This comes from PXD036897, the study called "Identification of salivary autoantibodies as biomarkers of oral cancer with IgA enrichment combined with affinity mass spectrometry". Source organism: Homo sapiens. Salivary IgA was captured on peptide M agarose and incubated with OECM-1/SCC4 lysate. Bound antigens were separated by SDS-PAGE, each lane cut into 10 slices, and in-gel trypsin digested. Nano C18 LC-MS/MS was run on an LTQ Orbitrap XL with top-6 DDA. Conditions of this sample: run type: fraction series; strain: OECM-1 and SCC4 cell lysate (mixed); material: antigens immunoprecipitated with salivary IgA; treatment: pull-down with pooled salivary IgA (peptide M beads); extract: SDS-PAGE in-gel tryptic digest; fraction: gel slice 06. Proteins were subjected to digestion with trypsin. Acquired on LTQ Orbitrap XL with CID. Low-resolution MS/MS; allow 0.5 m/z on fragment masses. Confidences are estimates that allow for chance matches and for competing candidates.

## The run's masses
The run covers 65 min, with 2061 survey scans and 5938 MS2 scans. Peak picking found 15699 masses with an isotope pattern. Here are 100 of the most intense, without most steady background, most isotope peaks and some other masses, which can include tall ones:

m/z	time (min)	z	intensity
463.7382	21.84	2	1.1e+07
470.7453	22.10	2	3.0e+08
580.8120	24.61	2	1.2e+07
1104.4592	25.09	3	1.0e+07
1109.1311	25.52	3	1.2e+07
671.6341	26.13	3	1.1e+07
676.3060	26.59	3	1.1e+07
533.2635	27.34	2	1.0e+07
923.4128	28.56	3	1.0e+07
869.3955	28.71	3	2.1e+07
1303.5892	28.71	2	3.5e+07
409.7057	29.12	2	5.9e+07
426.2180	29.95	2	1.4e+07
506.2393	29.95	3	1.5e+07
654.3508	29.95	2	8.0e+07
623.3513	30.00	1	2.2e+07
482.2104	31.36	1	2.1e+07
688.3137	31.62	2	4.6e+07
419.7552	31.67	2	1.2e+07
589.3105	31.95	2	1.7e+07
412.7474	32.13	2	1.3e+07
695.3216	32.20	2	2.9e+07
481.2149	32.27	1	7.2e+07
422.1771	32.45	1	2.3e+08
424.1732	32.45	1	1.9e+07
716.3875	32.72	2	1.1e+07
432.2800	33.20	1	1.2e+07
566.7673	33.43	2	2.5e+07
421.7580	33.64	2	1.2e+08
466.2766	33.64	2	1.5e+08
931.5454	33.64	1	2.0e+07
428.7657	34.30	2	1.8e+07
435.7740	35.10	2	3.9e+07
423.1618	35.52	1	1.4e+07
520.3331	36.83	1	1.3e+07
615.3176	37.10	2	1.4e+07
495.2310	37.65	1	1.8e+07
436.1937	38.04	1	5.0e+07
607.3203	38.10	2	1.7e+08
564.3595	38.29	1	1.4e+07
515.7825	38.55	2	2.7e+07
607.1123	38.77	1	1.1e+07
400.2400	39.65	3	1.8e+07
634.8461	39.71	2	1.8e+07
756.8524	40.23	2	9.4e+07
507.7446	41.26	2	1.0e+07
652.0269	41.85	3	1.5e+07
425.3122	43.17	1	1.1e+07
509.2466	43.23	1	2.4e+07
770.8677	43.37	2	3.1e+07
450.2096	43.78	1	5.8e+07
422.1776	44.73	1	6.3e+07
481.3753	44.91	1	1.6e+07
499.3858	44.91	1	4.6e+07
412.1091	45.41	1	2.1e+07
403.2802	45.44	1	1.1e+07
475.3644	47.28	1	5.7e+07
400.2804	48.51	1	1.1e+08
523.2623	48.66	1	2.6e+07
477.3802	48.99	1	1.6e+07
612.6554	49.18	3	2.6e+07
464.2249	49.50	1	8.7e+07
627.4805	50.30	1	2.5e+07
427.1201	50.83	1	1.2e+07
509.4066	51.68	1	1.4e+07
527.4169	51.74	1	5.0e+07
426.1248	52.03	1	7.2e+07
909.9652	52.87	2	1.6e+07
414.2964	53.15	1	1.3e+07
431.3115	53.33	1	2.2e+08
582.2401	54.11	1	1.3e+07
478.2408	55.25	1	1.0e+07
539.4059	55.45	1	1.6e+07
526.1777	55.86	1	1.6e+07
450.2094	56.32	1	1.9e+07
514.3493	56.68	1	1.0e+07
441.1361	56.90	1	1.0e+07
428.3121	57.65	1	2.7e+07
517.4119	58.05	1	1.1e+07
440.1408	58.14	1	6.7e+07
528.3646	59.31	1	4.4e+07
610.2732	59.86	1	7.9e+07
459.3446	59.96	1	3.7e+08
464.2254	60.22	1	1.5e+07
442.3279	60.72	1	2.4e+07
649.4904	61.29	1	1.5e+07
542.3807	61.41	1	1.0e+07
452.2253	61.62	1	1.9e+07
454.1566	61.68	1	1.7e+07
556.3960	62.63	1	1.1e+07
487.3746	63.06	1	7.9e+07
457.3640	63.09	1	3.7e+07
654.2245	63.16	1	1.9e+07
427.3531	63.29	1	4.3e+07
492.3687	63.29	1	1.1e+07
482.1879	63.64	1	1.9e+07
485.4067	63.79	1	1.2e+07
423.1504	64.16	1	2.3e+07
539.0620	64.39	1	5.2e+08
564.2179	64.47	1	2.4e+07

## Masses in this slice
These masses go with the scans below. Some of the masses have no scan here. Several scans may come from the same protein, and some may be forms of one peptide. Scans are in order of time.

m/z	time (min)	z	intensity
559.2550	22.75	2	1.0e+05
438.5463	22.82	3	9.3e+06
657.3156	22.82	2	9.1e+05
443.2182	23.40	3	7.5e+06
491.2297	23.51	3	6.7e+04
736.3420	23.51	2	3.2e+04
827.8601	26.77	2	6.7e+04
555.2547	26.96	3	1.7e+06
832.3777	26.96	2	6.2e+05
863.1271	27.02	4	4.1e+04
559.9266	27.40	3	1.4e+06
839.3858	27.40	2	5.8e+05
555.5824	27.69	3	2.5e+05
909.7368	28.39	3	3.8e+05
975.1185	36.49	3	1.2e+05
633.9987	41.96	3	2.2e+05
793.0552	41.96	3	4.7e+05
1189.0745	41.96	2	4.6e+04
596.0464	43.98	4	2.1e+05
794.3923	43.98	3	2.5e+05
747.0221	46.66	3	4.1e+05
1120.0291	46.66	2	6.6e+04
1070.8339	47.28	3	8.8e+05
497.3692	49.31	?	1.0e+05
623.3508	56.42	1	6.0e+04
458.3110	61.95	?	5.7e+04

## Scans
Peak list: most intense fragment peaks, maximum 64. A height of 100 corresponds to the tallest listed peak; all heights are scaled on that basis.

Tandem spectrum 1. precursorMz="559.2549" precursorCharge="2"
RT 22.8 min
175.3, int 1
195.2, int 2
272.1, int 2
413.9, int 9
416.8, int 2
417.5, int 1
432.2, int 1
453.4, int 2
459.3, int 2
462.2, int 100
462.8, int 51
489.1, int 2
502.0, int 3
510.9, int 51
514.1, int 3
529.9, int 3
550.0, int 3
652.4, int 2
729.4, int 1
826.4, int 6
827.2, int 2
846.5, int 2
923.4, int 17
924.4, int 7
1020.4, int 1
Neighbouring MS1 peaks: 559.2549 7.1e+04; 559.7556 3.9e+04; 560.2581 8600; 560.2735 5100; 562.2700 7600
Interpreted peaks: y6 at 826.4, y6^2+ at 413.9, y7 at 923.4, y7^2+ at 462.2, y8^2+ at 510.9, b2 at 195.2, b7 at 846.5, y6 13C at 827.2, y7 13C at 924.4
Assignment: PPPPC[Carbamidomethyl]C[Carbamidomethyl]HPR
Certainty: 0.99

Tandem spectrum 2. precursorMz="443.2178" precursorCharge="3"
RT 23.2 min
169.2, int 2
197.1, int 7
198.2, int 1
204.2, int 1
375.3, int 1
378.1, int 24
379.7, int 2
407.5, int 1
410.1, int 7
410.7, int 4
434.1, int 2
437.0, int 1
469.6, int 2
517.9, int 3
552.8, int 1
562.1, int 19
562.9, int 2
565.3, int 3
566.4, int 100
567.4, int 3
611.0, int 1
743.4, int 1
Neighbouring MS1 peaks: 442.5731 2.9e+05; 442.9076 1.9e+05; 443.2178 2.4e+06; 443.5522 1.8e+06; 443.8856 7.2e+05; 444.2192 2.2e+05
Interpreted peaks: y8^2+ at 517.9, y9^2+ at 566.4, y9^3+ at 378.1, b2 at 197.1, a2 at 169.2
Assignment: VPPPPPC[Propionamide]C[Carbamidomethyl]HPR
Certainty: 0.35
Next best: another sequence or form (0.65)

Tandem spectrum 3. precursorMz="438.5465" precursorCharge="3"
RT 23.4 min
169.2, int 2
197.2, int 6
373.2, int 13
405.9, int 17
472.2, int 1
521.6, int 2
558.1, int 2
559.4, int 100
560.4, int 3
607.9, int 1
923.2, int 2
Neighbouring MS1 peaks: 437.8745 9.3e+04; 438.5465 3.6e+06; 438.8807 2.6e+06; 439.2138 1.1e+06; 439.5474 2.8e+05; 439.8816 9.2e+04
Interpreted peaks: y9^2+ at 559.4, y10^3+ at 405.9, b2 at 197.2, b9^2+ at 521.6, a2 at 169.2, b7^2+ or b4-H2O at 373.2
Assignment: VPPPPPC[Carbamidomethyl]C[Carbamidomethyl]HPR
Certainty: 0.90

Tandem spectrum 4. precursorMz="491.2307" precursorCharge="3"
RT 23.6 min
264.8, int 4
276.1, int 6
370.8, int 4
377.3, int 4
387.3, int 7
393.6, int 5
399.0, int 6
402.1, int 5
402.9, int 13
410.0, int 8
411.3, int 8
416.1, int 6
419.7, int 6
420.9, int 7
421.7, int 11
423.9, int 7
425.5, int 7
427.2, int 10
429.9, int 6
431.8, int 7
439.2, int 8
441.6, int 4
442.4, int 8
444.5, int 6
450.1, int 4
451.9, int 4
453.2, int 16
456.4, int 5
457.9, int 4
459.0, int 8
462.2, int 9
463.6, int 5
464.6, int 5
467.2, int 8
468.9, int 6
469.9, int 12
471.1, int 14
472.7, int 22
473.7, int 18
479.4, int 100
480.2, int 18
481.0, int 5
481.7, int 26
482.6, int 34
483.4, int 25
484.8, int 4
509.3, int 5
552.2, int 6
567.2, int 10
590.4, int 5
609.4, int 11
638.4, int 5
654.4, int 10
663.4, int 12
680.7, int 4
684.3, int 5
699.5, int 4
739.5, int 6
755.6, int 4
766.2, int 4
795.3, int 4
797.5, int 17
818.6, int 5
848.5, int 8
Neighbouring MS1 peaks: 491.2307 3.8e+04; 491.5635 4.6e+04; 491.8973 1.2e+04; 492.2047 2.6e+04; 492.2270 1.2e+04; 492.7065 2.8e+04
Interpreted peaks: y2 at 276.1, y3 at 439.2, y5 at 567.2, b7^2+ at 410.0, b8^2+ at 453.2, b9^2+ at 481.7, b9-H2O^2+ at 472.7, y6 or b12-H2O^2+ at 654.4, b12^2+ or y12-H2O^2+ at 663.4
Assignment: KGVC[Propionamide]EETSGAYEK
Certainty: 0.65
Next best: another sequence or form (0.35)

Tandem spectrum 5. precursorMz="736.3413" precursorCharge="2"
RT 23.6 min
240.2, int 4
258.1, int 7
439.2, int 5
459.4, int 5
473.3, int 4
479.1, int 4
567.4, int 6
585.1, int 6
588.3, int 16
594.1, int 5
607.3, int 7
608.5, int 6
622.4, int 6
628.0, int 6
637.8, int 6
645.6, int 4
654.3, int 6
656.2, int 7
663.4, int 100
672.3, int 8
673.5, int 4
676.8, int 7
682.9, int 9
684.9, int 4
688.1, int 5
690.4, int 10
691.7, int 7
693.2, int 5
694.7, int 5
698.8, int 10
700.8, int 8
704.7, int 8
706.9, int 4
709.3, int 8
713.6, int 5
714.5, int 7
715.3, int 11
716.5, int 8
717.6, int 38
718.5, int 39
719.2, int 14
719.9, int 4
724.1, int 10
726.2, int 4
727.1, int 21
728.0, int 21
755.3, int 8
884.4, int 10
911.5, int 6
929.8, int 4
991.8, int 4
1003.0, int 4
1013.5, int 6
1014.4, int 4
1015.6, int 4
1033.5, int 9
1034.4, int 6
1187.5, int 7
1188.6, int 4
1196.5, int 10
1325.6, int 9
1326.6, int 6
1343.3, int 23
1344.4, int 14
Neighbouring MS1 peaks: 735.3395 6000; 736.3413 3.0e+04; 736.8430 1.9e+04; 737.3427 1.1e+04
Interpreted peaks: y3 at 439.2, y6 at 654.3, y7 at 755.3, y8 at 884.4, y9 at 1013.5, y10 at 1187.5, y12^2+ at 672.3, b4 at 459.4, b5 at 588.3, b10 at 1033.5, b11 at 1196.5, b12 at 1325.6, y2-H2O at 258.1, b12^2+ or y12-H2O^2+ at 663.4, prec-H2O^2+ at 727.1, y9 13C at 1014.4, b10 13C at 1034.4, y10 13C at 1188.6
Assignment: KGVC[Propionamide]EETSGAYEK
Certainty: 0.90

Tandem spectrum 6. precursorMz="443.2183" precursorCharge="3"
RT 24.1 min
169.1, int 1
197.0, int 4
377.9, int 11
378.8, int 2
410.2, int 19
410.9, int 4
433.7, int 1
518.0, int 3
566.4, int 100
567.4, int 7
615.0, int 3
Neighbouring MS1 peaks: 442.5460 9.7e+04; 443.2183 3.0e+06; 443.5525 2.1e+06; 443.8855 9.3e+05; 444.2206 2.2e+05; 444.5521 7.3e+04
Interpreted peaks: y8^2+ at 518.0, y9^2+ at 566.4, y9^3+ at 377.9, y10^2+ at 615.0, y10^3+ at 410.2, b2 at 197.0
Assignment: VPPPPPC[Carbamidomethyl]C[Carbamidomethyl]HPR[Methyl]
Certainty: 0.35
Next best: another sequence or form (0.65)

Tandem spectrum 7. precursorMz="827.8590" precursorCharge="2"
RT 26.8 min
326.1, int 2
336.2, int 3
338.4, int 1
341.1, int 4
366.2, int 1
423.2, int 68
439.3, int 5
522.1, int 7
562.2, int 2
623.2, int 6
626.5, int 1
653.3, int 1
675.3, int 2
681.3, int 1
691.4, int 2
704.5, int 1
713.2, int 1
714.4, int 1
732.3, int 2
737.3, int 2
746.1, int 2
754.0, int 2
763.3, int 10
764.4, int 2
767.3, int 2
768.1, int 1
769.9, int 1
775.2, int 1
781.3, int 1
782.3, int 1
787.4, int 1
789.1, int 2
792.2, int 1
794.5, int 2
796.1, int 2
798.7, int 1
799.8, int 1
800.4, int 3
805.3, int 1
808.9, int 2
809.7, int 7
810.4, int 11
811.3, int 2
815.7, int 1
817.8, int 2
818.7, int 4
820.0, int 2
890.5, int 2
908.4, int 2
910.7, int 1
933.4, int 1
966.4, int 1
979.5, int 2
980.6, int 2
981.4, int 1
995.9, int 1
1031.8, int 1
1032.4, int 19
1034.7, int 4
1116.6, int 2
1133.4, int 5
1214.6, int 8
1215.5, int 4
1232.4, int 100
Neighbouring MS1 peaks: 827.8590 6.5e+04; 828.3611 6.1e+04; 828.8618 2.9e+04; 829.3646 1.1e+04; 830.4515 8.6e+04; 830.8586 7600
Interpreted peaks: y3 at 423.2, y4 at 522.1, y5 at 623.2, b9 at 1032.4, b10 at 1133.4, b11 at 1232.4, b7-H2O at 800.4, b11-H2O at 1214.6
Assignment: HYTNSSQDVTVPC[Trioxidation]R
Certainty: 0.40
Next best: another sequence or form (0.60)

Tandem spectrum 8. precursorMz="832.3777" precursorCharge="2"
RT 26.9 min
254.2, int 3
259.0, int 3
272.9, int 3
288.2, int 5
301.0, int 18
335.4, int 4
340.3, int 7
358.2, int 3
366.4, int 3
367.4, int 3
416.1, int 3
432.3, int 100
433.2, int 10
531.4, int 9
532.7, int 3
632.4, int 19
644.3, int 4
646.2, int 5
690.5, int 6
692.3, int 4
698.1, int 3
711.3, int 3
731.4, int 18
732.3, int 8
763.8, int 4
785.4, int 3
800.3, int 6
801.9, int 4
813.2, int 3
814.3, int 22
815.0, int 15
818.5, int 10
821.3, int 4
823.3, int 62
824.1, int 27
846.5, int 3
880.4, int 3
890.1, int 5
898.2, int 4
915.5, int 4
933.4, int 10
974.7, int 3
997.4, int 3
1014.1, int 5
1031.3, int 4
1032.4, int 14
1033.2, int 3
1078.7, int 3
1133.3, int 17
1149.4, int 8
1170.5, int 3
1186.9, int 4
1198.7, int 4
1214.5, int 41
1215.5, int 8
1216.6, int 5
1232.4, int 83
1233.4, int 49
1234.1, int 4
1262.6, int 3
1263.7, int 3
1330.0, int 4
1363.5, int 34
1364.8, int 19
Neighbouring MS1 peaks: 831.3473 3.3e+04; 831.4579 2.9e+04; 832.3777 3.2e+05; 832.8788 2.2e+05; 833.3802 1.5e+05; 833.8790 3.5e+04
Interpreted peaks: y3 at 432.3, y4 at 531.4, y5 at 632.4, y6 at 731.4, y7 at 846.5, y8 at 974.7, y11 at 1262.6, y12 at 1363.5, b2 at 301.0, b6 at 690.5, b7 at 818.5, b8 at 933.4, b9 at 1032.4, b10 at 1133.3, b11 at 1232.4, b7-H2O at 800.3, b8-H2O at 915.5, b11-H2O at 1214.5, prec-H2O^2+ at 823.3, y3 13C at 433.2, y6 13C at 732.3, b11-H2O 13C at 1215.5, b11 13C at 1233.4
Assignment: HYTNSSQDVTVPC[Carbamidomethyl]R
Certainty: 0.99

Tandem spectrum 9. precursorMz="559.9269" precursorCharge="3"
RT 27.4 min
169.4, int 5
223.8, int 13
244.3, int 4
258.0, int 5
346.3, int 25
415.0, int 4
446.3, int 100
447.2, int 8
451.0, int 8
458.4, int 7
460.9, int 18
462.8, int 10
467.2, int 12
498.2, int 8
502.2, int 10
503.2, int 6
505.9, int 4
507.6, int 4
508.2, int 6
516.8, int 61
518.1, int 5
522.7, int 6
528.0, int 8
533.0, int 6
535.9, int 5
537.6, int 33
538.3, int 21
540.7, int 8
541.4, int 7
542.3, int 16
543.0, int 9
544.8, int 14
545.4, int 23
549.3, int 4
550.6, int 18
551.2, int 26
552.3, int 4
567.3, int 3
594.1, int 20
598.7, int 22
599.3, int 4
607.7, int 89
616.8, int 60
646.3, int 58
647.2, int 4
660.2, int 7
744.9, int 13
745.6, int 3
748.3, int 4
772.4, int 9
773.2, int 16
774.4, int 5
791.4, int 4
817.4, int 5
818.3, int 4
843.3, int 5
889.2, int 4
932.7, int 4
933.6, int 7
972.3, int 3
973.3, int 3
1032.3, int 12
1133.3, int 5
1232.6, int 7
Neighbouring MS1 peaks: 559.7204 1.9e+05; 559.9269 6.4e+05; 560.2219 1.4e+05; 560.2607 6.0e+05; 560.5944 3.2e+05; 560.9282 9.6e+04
Interpreted peaks: y3 at 446.3, y3^2+ at 223.8, y4 at 545.4, y5 at 646.3, y9^2+ at 538.3, b8^2+ at 467.2, b9 at 1032.3, b9^2+ at 516.8, b10 at 1133.3, b10^2+ at 567.3, b11 at 1232.6, b11^2+ at 616.8, y7-NH3 at 843.3, b4-H2O at 498.2, b11-H2O^2+ at 607.7, y3 13C at 447.2, y5 13C at 647.2
Assignment: HYTNSSQDVTVPC[Carbamidomethyl]R[Methyl]
Certainty: 0.40
Next best: another sequence or form (0.60)

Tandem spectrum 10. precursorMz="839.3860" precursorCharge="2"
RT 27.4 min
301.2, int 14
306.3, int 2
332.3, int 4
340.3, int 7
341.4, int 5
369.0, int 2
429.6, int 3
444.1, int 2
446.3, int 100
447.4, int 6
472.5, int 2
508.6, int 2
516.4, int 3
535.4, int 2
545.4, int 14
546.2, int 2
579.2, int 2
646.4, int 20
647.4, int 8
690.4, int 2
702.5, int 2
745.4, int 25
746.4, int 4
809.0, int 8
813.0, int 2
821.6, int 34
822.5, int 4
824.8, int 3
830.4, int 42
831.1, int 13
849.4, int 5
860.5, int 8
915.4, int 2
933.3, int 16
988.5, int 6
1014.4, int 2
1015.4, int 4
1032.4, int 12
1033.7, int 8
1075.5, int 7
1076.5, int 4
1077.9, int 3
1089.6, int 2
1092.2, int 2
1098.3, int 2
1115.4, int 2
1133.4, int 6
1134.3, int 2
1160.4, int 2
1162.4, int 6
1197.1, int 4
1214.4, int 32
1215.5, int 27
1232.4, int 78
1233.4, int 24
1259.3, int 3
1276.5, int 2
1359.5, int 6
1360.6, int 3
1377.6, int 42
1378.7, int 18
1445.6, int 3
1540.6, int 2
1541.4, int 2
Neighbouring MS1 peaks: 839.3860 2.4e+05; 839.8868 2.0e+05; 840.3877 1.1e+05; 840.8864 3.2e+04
Relative to scan 8, the neutral mass is about 14.02 Da heavier. Shared peaks include that scan's b2, b6, b8, b9, b10 and b11. Moved by the same mass: scan 8's y3 to 446.3, y4 to 545.4, y5 to 646.4, y6 to 745.4, y7 to 860.5.
Interpreted peaks: y3 at 446.3, y4 at 545.4, y5 at 646.4, y6 at 745.4, y7 at 860.5, y8 at 988.5, y9 at 1075.5, y10 at 1162.4, y11 at 1276.5, y12 at 1377.6, y13 at 1540.6, b2 at 301.2, b6 at 690.4, b8 at 933.3, b9 at 1032.4, b10 at 1133.4, b11 at 1232.4, y12-H2O at 1359.5, b8-H2O at 915.4, b9-H2O at 1014.4, b9-NH3 at 1015.4, b10-H2O at 1115.4, b11-H2O at 1214.4, prec-H2O^2+ at 830.4, y3 13C at 447.4, y4 13C at 546.2, y5 13C at 647.4, y6 13C at 746.4, y9 13C at 1076.5, b10 13C at 1134.3, b11 13C at 1233.4, y12 13C at 1378.7
Assignment: HYTNSSQDVTVPC[Carbamidomethyl]R[Methyl]
Certainty: 0.90

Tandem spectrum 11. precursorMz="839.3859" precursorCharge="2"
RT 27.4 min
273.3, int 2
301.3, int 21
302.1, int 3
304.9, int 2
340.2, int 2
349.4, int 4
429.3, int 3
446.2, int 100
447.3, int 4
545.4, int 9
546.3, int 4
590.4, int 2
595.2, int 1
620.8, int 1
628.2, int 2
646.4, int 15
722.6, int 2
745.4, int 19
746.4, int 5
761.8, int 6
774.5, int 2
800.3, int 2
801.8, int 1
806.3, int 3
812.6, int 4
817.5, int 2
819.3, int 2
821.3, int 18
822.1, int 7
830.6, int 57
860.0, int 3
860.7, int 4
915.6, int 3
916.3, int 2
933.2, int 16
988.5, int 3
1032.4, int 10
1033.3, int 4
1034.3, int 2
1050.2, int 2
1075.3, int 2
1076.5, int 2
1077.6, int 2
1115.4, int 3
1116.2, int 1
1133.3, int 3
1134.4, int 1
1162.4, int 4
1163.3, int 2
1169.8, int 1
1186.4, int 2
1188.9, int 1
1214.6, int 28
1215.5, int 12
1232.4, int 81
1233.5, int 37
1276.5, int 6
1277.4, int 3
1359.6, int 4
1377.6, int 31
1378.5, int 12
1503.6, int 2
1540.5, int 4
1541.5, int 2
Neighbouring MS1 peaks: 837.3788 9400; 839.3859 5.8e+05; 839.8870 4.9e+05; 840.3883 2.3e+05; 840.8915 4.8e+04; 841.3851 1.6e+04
Against scan 8, this peptide measures about 14.02 Da heavier. The peaks in common include that scan's b2, b8, b9, b10 and b11. Shifted by that mass: that scan's y3 to 446.2, y4 to 545.4, y5 to 646.4, y6 to 745.4, y8 to 988.5.
Interpreted peaks: y2 at 349.4, y3 at 446.2, y4 at 545.4, y5 at 646.4, y6 at 745.4, y8 at 988.5, y9 at 1075.3, y10 at 1162.4, y11 at 1276.5, y12 at 1377.6, b2 at 301.3, b8 at 933.2, b9 at 1032.4, b10 at 1133.3, b11 at 1232.4, y3-NH3 at 429.3, y12-H2O at 1359.6, y13-H2O^2+ at 761.8, b7-H2O at 800.3, b8-NH3 at 916.3, b10-H2O at 1115.4, b11-H2O at 1214.6, prec-H2O^2+ at 830.6, y3 13C at 447.3, y4 13C at 546.3, y6 13C at 746.4, b9 13C at 1033.3, b10-H2O 13C at 1116.2, b10 13C at 1134.4, y10 13C at 1163.3, b11 13C at 1233.5, y11 13C at 1277.4, y12 13C at 1378.5
Assignment: HYTNSSQDVTVPC[Propionamide]R
Certainty: 0.90

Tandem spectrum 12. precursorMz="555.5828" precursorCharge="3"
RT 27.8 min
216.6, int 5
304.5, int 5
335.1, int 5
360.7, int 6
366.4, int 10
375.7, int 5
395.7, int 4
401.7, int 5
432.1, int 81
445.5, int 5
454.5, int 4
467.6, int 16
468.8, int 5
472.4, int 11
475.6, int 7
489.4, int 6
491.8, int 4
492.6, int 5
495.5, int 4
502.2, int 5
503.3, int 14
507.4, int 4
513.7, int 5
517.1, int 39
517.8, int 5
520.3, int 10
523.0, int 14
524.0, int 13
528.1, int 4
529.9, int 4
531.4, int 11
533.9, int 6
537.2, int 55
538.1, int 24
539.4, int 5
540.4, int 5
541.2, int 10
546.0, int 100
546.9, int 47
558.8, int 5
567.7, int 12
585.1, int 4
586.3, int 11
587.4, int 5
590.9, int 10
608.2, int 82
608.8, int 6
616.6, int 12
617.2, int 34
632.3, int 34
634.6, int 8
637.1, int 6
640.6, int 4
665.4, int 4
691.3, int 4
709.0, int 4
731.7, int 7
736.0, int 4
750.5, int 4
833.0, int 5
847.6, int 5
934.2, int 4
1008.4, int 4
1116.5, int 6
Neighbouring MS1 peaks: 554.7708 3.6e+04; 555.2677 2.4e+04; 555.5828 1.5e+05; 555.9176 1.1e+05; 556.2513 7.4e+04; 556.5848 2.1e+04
Interpreted peaks: y2 at 335.1, y3 at 432.1, y5 at 632.3, y6^2+ at 366.4, b6 at 691.3, b8^2+ at 467.6, b10^2+ at 567.7, b11^2+ at 617.2, b5-H2O at 586.3, b10-H2O at 1116.5, b4 or b9^2+ at 517.1, y4 or y9^2+ at 531.4, b5-H2O 13C at 587.4
Assignment: HYTN[Deamidated]SSQDVTVPC[Carbamidomethyl]R
Certainty: 0.45
Next best: HYTNSSQ[Deamidated]DVTVPC[Carbamidomethyl]R (0.35); another sequence or form (0.20)
The doubt is over which residue is modified.

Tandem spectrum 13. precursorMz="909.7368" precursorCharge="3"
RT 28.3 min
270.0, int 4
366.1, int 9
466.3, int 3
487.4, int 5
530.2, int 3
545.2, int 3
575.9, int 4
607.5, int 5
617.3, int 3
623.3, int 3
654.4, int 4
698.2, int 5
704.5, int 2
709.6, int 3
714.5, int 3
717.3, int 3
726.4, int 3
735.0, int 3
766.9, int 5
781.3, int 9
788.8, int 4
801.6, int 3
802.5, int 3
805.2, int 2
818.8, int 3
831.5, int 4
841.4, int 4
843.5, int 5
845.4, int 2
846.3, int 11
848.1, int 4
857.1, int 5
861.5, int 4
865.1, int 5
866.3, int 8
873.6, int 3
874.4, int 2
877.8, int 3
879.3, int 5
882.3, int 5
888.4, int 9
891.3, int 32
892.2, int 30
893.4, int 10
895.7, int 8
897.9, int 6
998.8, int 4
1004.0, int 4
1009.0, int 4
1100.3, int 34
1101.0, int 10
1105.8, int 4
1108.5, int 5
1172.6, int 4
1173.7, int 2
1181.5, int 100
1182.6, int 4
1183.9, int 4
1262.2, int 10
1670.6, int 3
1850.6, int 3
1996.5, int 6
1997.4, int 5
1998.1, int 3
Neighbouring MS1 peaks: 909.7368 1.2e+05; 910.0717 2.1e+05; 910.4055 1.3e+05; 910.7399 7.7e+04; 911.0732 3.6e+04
Interpreted peaks: nothing assigned
Assignment: none found

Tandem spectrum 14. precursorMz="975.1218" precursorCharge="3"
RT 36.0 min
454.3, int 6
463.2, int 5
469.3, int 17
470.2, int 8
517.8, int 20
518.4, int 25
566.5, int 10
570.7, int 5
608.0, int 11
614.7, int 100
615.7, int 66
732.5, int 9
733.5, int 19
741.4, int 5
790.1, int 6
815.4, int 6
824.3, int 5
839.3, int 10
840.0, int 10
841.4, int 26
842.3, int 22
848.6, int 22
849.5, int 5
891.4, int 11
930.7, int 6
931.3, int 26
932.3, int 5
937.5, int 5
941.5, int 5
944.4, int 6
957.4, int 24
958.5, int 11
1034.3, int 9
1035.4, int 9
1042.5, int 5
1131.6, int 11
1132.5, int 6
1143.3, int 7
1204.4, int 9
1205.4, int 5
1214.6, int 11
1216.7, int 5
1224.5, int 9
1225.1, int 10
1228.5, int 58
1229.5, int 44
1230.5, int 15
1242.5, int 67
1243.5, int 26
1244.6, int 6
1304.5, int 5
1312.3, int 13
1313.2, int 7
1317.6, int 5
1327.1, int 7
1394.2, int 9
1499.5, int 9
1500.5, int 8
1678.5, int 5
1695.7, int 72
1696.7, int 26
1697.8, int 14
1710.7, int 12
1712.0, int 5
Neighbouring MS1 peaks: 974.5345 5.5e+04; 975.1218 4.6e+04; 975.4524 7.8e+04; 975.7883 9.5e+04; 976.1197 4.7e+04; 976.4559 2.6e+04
Interpreted peaks: y20^2+ at 1131.6, b12 at 1317.6, b23^2+ at 1304.5
Assignment: DENSSKSTFSFSM[Oxidation]TKPSEKESEQPAK selected as M+1
Certainty: 0.65
Next best: another sequence or form (0.35)

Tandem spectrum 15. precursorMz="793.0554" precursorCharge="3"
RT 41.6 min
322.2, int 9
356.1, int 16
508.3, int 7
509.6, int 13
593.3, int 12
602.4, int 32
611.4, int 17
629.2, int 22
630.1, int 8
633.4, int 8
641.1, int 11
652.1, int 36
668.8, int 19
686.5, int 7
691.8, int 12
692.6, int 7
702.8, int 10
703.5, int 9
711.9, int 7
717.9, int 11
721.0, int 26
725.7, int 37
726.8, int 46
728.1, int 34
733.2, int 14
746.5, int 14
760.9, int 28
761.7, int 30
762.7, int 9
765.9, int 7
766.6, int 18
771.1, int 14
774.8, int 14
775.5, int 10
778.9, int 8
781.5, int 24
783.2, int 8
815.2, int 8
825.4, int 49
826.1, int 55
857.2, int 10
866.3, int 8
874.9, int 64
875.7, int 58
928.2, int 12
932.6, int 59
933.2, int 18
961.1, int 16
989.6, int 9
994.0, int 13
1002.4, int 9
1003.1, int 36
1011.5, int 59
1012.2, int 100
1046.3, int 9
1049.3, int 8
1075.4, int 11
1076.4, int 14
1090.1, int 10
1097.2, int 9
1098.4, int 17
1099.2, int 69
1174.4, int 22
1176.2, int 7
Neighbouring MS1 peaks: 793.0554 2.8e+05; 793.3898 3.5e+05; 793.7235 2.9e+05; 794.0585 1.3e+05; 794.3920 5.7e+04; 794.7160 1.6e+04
Interpreted peaks: y2 at 356.1, y5 at 629.2, y6 at 728.1, y7 at 857.2, y8 at 928.2, y9 at 1075.4, y10 at 1174.4, y20^2+ at 1097.2, b10^2+ at 509.6, b12^2+ at 602.4, b13^2+ at 652.1, b14^2+ at 725.7, b15^2+ at 760.9, b16^2+ at 825.4, b17^2+ at 874.9, b18^2+ at 932.6, b19^2+ at 961.1, b19^3+ at 641.1, b20^2+ at 1011.5, b21^2+ at 1098.4, b12-H2O^2+ at 593.3, y5 13C at 630.1
Assignment: LAGKPTHVNVSVVM[Oxidation]AEVDGTC[Propionamide]Y
Certainty: 0.90

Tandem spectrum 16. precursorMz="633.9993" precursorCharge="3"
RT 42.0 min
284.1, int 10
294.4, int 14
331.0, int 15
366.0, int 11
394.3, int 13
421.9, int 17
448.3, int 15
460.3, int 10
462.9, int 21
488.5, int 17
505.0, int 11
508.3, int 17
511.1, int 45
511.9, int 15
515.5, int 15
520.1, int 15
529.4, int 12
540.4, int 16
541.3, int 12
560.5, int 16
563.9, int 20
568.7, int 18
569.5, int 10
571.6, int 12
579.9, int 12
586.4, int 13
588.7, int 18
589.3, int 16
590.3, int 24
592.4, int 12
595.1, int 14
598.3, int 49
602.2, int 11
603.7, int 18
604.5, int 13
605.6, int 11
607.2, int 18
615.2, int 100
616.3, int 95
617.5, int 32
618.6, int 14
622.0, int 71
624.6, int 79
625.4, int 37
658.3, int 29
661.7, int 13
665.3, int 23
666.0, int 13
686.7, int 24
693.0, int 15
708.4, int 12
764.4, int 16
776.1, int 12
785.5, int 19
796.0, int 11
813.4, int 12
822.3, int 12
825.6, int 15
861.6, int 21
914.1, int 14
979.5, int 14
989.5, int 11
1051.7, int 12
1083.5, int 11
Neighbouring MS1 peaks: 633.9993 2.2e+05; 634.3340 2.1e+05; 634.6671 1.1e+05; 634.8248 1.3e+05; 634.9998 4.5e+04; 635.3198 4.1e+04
Interpreted peaks: nothing assigned
Assignment: unidentified

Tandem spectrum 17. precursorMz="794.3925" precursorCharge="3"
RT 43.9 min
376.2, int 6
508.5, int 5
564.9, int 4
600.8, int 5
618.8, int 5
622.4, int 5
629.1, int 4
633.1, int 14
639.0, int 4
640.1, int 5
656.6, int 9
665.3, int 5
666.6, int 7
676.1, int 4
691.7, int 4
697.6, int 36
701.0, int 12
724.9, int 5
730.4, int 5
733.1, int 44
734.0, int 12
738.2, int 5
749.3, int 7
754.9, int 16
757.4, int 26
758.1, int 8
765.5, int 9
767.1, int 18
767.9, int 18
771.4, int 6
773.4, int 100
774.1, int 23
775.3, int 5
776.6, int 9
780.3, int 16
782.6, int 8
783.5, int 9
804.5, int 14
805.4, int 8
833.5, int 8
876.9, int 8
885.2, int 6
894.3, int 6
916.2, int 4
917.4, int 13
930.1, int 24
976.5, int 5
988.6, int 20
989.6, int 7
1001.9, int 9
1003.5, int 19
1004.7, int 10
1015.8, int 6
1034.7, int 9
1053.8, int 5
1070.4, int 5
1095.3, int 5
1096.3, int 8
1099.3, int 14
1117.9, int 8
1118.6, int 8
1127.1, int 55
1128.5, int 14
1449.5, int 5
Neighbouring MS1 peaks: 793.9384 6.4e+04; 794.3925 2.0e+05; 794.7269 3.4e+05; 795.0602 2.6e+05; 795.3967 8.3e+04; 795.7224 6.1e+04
Interpreted peaks: y3 at 376.2, y7 at 804.5, y8 at 917.4, y9 at 988.6, y12^2+ at 656.6, y20^2+ at 1127.1, b9 at 1070.4, b12^2+ at 697.6, b13^2+ at 733.1, b16^2+ at 894.3, b17^2+ at 930.1, b18^2+ at 1003.5, b19^2+ at 1053.8, y11-H2O^2+ at 618.8, b14-H2O^2+ at 780.3, b11^2+ or b6-NH3 at 633.1, b20^2+ or y20-H2O^2+ at 1117.9, y7 13C at 805.4, y9 13C at 989.6
Assignment: KGETFSC[Propionamide]M[Oxidation]VGHEALPLAFTQK
Certainty: 0.55
Next best: another sequence or form (0.45)

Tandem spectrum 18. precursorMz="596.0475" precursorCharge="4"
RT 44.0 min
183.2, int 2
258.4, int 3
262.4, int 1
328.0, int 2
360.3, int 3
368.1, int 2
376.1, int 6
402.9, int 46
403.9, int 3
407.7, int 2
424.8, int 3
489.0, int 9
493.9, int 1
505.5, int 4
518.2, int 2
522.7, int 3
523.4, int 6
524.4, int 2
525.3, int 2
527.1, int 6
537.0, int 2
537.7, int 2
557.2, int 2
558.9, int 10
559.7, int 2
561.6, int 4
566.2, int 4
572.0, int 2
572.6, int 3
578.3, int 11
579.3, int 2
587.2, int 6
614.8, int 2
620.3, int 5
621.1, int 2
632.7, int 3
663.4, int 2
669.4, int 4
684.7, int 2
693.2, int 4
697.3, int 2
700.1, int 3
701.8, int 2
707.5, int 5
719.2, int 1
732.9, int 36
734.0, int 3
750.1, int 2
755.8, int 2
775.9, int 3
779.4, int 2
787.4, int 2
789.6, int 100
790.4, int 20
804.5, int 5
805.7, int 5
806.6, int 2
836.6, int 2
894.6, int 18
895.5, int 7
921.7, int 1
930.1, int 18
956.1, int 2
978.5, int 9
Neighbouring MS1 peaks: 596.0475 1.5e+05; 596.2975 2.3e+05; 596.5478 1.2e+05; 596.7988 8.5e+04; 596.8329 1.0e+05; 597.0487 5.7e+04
Interpreted peaks: nothing assigned
Assignment: not identified

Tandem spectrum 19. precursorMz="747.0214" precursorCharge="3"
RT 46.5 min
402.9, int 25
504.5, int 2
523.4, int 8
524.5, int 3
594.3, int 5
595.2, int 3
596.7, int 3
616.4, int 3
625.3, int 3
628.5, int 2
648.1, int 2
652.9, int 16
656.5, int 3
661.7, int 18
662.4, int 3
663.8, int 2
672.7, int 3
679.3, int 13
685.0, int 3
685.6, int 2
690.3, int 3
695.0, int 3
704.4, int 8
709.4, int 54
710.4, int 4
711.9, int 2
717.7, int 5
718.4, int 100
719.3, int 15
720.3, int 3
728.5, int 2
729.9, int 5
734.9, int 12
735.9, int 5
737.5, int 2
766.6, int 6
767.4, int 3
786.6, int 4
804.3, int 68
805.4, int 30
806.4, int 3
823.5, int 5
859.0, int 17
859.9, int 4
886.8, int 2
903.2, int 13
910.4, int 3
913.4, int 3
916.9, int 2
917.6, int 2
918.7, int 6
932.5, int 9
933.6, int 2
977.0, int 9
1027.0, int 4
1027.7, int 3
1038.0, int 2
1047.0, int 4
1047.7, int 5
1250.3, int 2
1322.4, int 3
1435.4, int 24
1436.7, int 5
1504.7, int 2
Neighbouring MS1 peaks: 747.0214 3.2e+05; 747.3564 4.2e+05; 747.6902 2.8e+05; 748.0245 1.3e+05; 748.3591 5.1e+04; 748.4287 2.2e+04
Interpreted peaks: y4 at 523.4, y5 at 594.3, y7 at 804.3, y7^2+ at 402.9, y8 at 917.6, y12^2+ at 656.5, y16^2+ at 903.2, y18^2+ at 1027.0, b12 at 1322.4, b12^2+ at 661.7, b13 at 1435.4, b13^2+ at 718.4, b15^2+ at 823.5, b16^2+ at 859.0, b17^2+ at 932.5, b19^2+ at 1047.0, y6-NH3 at 690.3, b8-H2O at 910.4, b12-H2O^2+ at 652.9, b13-H2O^2+ at 709.4, y4 13C at 524.5, y7 13C at 805.4
Assignment: GETFSC[Carbamidomethyl]M[Oxidation]VGHEALPLAFTQK
Certainty: 0.99

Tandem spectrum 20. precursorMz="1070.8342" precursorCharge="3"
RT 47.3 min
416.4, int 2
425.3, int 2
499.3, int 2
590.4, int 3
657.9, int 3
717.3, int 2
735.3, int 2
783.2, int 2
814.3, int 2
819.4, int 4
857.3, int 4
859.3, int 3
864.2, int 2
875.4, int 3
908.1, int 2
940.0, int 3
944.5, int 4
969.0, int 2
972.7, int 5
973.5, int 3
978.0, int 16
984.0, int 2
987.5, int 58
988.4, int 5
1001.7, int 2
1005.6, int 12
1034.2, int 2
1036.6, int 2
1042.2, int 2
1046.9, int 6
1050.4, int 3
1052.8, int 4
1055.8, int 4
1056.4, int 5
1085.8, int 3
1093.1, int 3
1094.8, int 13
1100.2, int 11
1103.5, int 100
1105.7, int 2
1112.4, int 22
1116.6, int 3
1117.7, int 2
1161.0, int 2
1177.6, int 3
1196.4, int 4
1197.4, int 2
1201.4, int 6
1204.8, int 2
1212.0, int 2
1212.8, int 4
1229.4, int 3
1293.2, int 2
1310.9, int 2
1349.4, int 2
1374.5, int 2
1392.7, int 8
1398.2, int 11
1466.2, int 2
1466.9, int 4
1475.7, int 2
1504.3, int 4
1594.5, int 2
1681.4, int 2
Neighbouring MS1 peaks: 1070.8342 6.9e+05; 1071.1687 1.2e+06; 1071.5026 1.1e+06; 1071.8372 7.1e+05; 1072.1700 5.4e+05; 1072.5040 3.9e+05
Interpreted peaks: y5 at 590.4, y7 at 819.4, y9 at 987.5, y10 at 1100.2, y12^2+ at 657.9, y22^2+ at 1177.6, b8 at 857.3, b9 at 944.5, b11 at 1116.6, b12 at 1229.4, b13 at 1392.7, b15 at 1594.5, b19^2+ at 1005.6, b21^2+ at 1112.4, b22^2+ at 1161.0, b26^2+ at 1398.2, b28^2+ at 1504.3, y28-H2O^2+ at 1466.2, b18-H2O^2+ at 940.0, b21-H2O^2+ at 1103.5, y9 13C at 988.4, b11 13C at 1117.7
Assignment: NFPPSQDASGDLYTTSSQLTLPATQC[Propionamide]PDGK
Certainty: 0.90

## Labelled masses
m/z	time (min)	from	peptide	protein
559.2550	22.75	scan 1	PPPPC[Carbamidomethyl]C[Carbamidomethyl]HPR	Immunoglobulin alpha-2 heavy chain (P0DOX2) (or a close relative)
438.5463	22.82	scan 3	VPPPPPC[Carbamidomethyl]C[Carbamidomethyl]HPR	Immunoglobulin alpha-2 heavy chain (P0DOX2) (or a close relative)
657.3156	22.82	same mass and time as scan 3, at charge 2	VPPPPPC[Carbamidomethyl]C[Carbamidomethyl]HPR	Immunoglobulin alpha-2 heavy chain (P0DOX2) (or a close relative)
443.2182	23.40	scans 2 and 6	VPPPPPC[Propionamide]C[Carbamidomethyl]HPR (only a guess)	Immunoglobulin alpha-2 heavy chain (P0DOX2) (or a close relative), if the peptide is right
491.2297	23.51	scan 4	KGVC[Propionamide]EETSGAYEK (uncertain)	AMBP, if the peptide is right
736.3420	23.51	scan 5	KGVC[Propionamide]EETSGAYEK	AMBP
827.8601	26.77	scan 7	HYTNSSQDVTVPC[Trioxidation]R (only a guess)	Immunoglobulin alpha-2 heavy chain (P0DOX2) (or a close relative), if the peptide is right
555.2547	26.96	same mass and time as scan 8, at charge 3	HYTNSSQDVTVPC[Carbamidomethyl]R	Immunoglobulin alpha-2 heavy chain (P0DOX2) (or a close relative)
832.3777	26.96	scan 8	HYTNSSQDVTVPC[Carbamidomethyl]R	Immunoglobulin alpha-2 heavy chain (P0DOX2) (or a close relative)
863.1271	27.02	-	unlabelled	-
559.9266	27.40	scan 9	HYTNSSQDVTVPC[Carbamidomethyl]R[Methyl] (only a guess)	Immunoglobulin alpha-2 heavy chain (P0DOX2) (or a close relative), if the peptide is right
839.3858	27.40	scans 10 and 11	HYTNSSQDVTVPC[Carbamidomethyl]R[Methyl]	Immunoglobulin alpha-2 heavy chain (P0DOX2) (or a close relative)
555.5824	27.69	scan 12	HYTN[Deamidated]SSQDVTVPC[Carbamidomethyl]R (only a guess)	Immunoglobulin alpha-2 heavy chain (P0DOX2) (or a close relative), if the peptide is right
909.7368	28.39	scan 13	unlabelled	-
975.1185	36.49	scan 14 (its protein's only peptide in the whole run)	DENSSKSTFSFSM[Oxidation]TKPSEKESEQPAK selected as M+1 (uncertain)	NUP153 (or a close relative), if the peptide is right (rests on one peptide)
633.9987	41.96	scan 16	unlabelled	-
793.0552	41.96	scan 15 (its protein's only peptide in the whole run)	LAGKPTHVNVSVVM[Oxidation]AEVDGTC[Propionamide]Y	IGHA1 (rests on one peptide)
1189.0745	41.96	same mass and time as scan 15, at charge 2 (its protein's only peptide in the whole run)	LAGKPTHVNVSVVM[Oxidation]AEVDGTC[Propionamide]Y	IGHA1 (rests on one peptide)
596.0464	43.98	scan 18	unlabelled	-
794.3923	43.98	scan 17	KGETFSC[Propionamide]M[Oxidation]VGHEALPLAFTQK (uncertain)	Immunoglobulin alpha-2 heavy chain (P0DOX2) (or a close relative), if the peptide is right
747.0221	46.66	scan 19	GETFSC[Carbamidomethyl]M[Oxidation]VGHEALPLAFTQK	Immunoglobulin alpha-2 heavy chain (P0DOX2) (or a close relative)
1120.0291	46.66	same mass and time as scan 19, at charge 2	GETFSC[Carbamidomethyl]M[Oxidation]VGHEALPLAFTQK	Immunoglobulin alpha-2 heavy chain (P0DOX2) (or a close relative)
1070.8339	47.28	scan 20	NFPPSQDASGDLYTTSSQLTLPATQC[Propionamide]PDGK	Immunoglobulin alpha-2 heavy chain (P0DOX2) (or a close relative)
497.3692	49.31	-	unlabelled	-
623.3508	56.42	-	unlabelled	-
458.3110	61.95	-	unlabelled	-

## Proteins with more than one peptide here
- Scans 1, 3, 8, 10, 11, 19 and 20: 5 peptides of Immunoglobulin alpha-2 heavy chain (P0DOX2). These scans cover residues 167-196, 204-228 and 410-429 of its 455 residues. Each could also come from a close relative. Scans 2, 6, 7, 9, 12 and 17 may belong here too.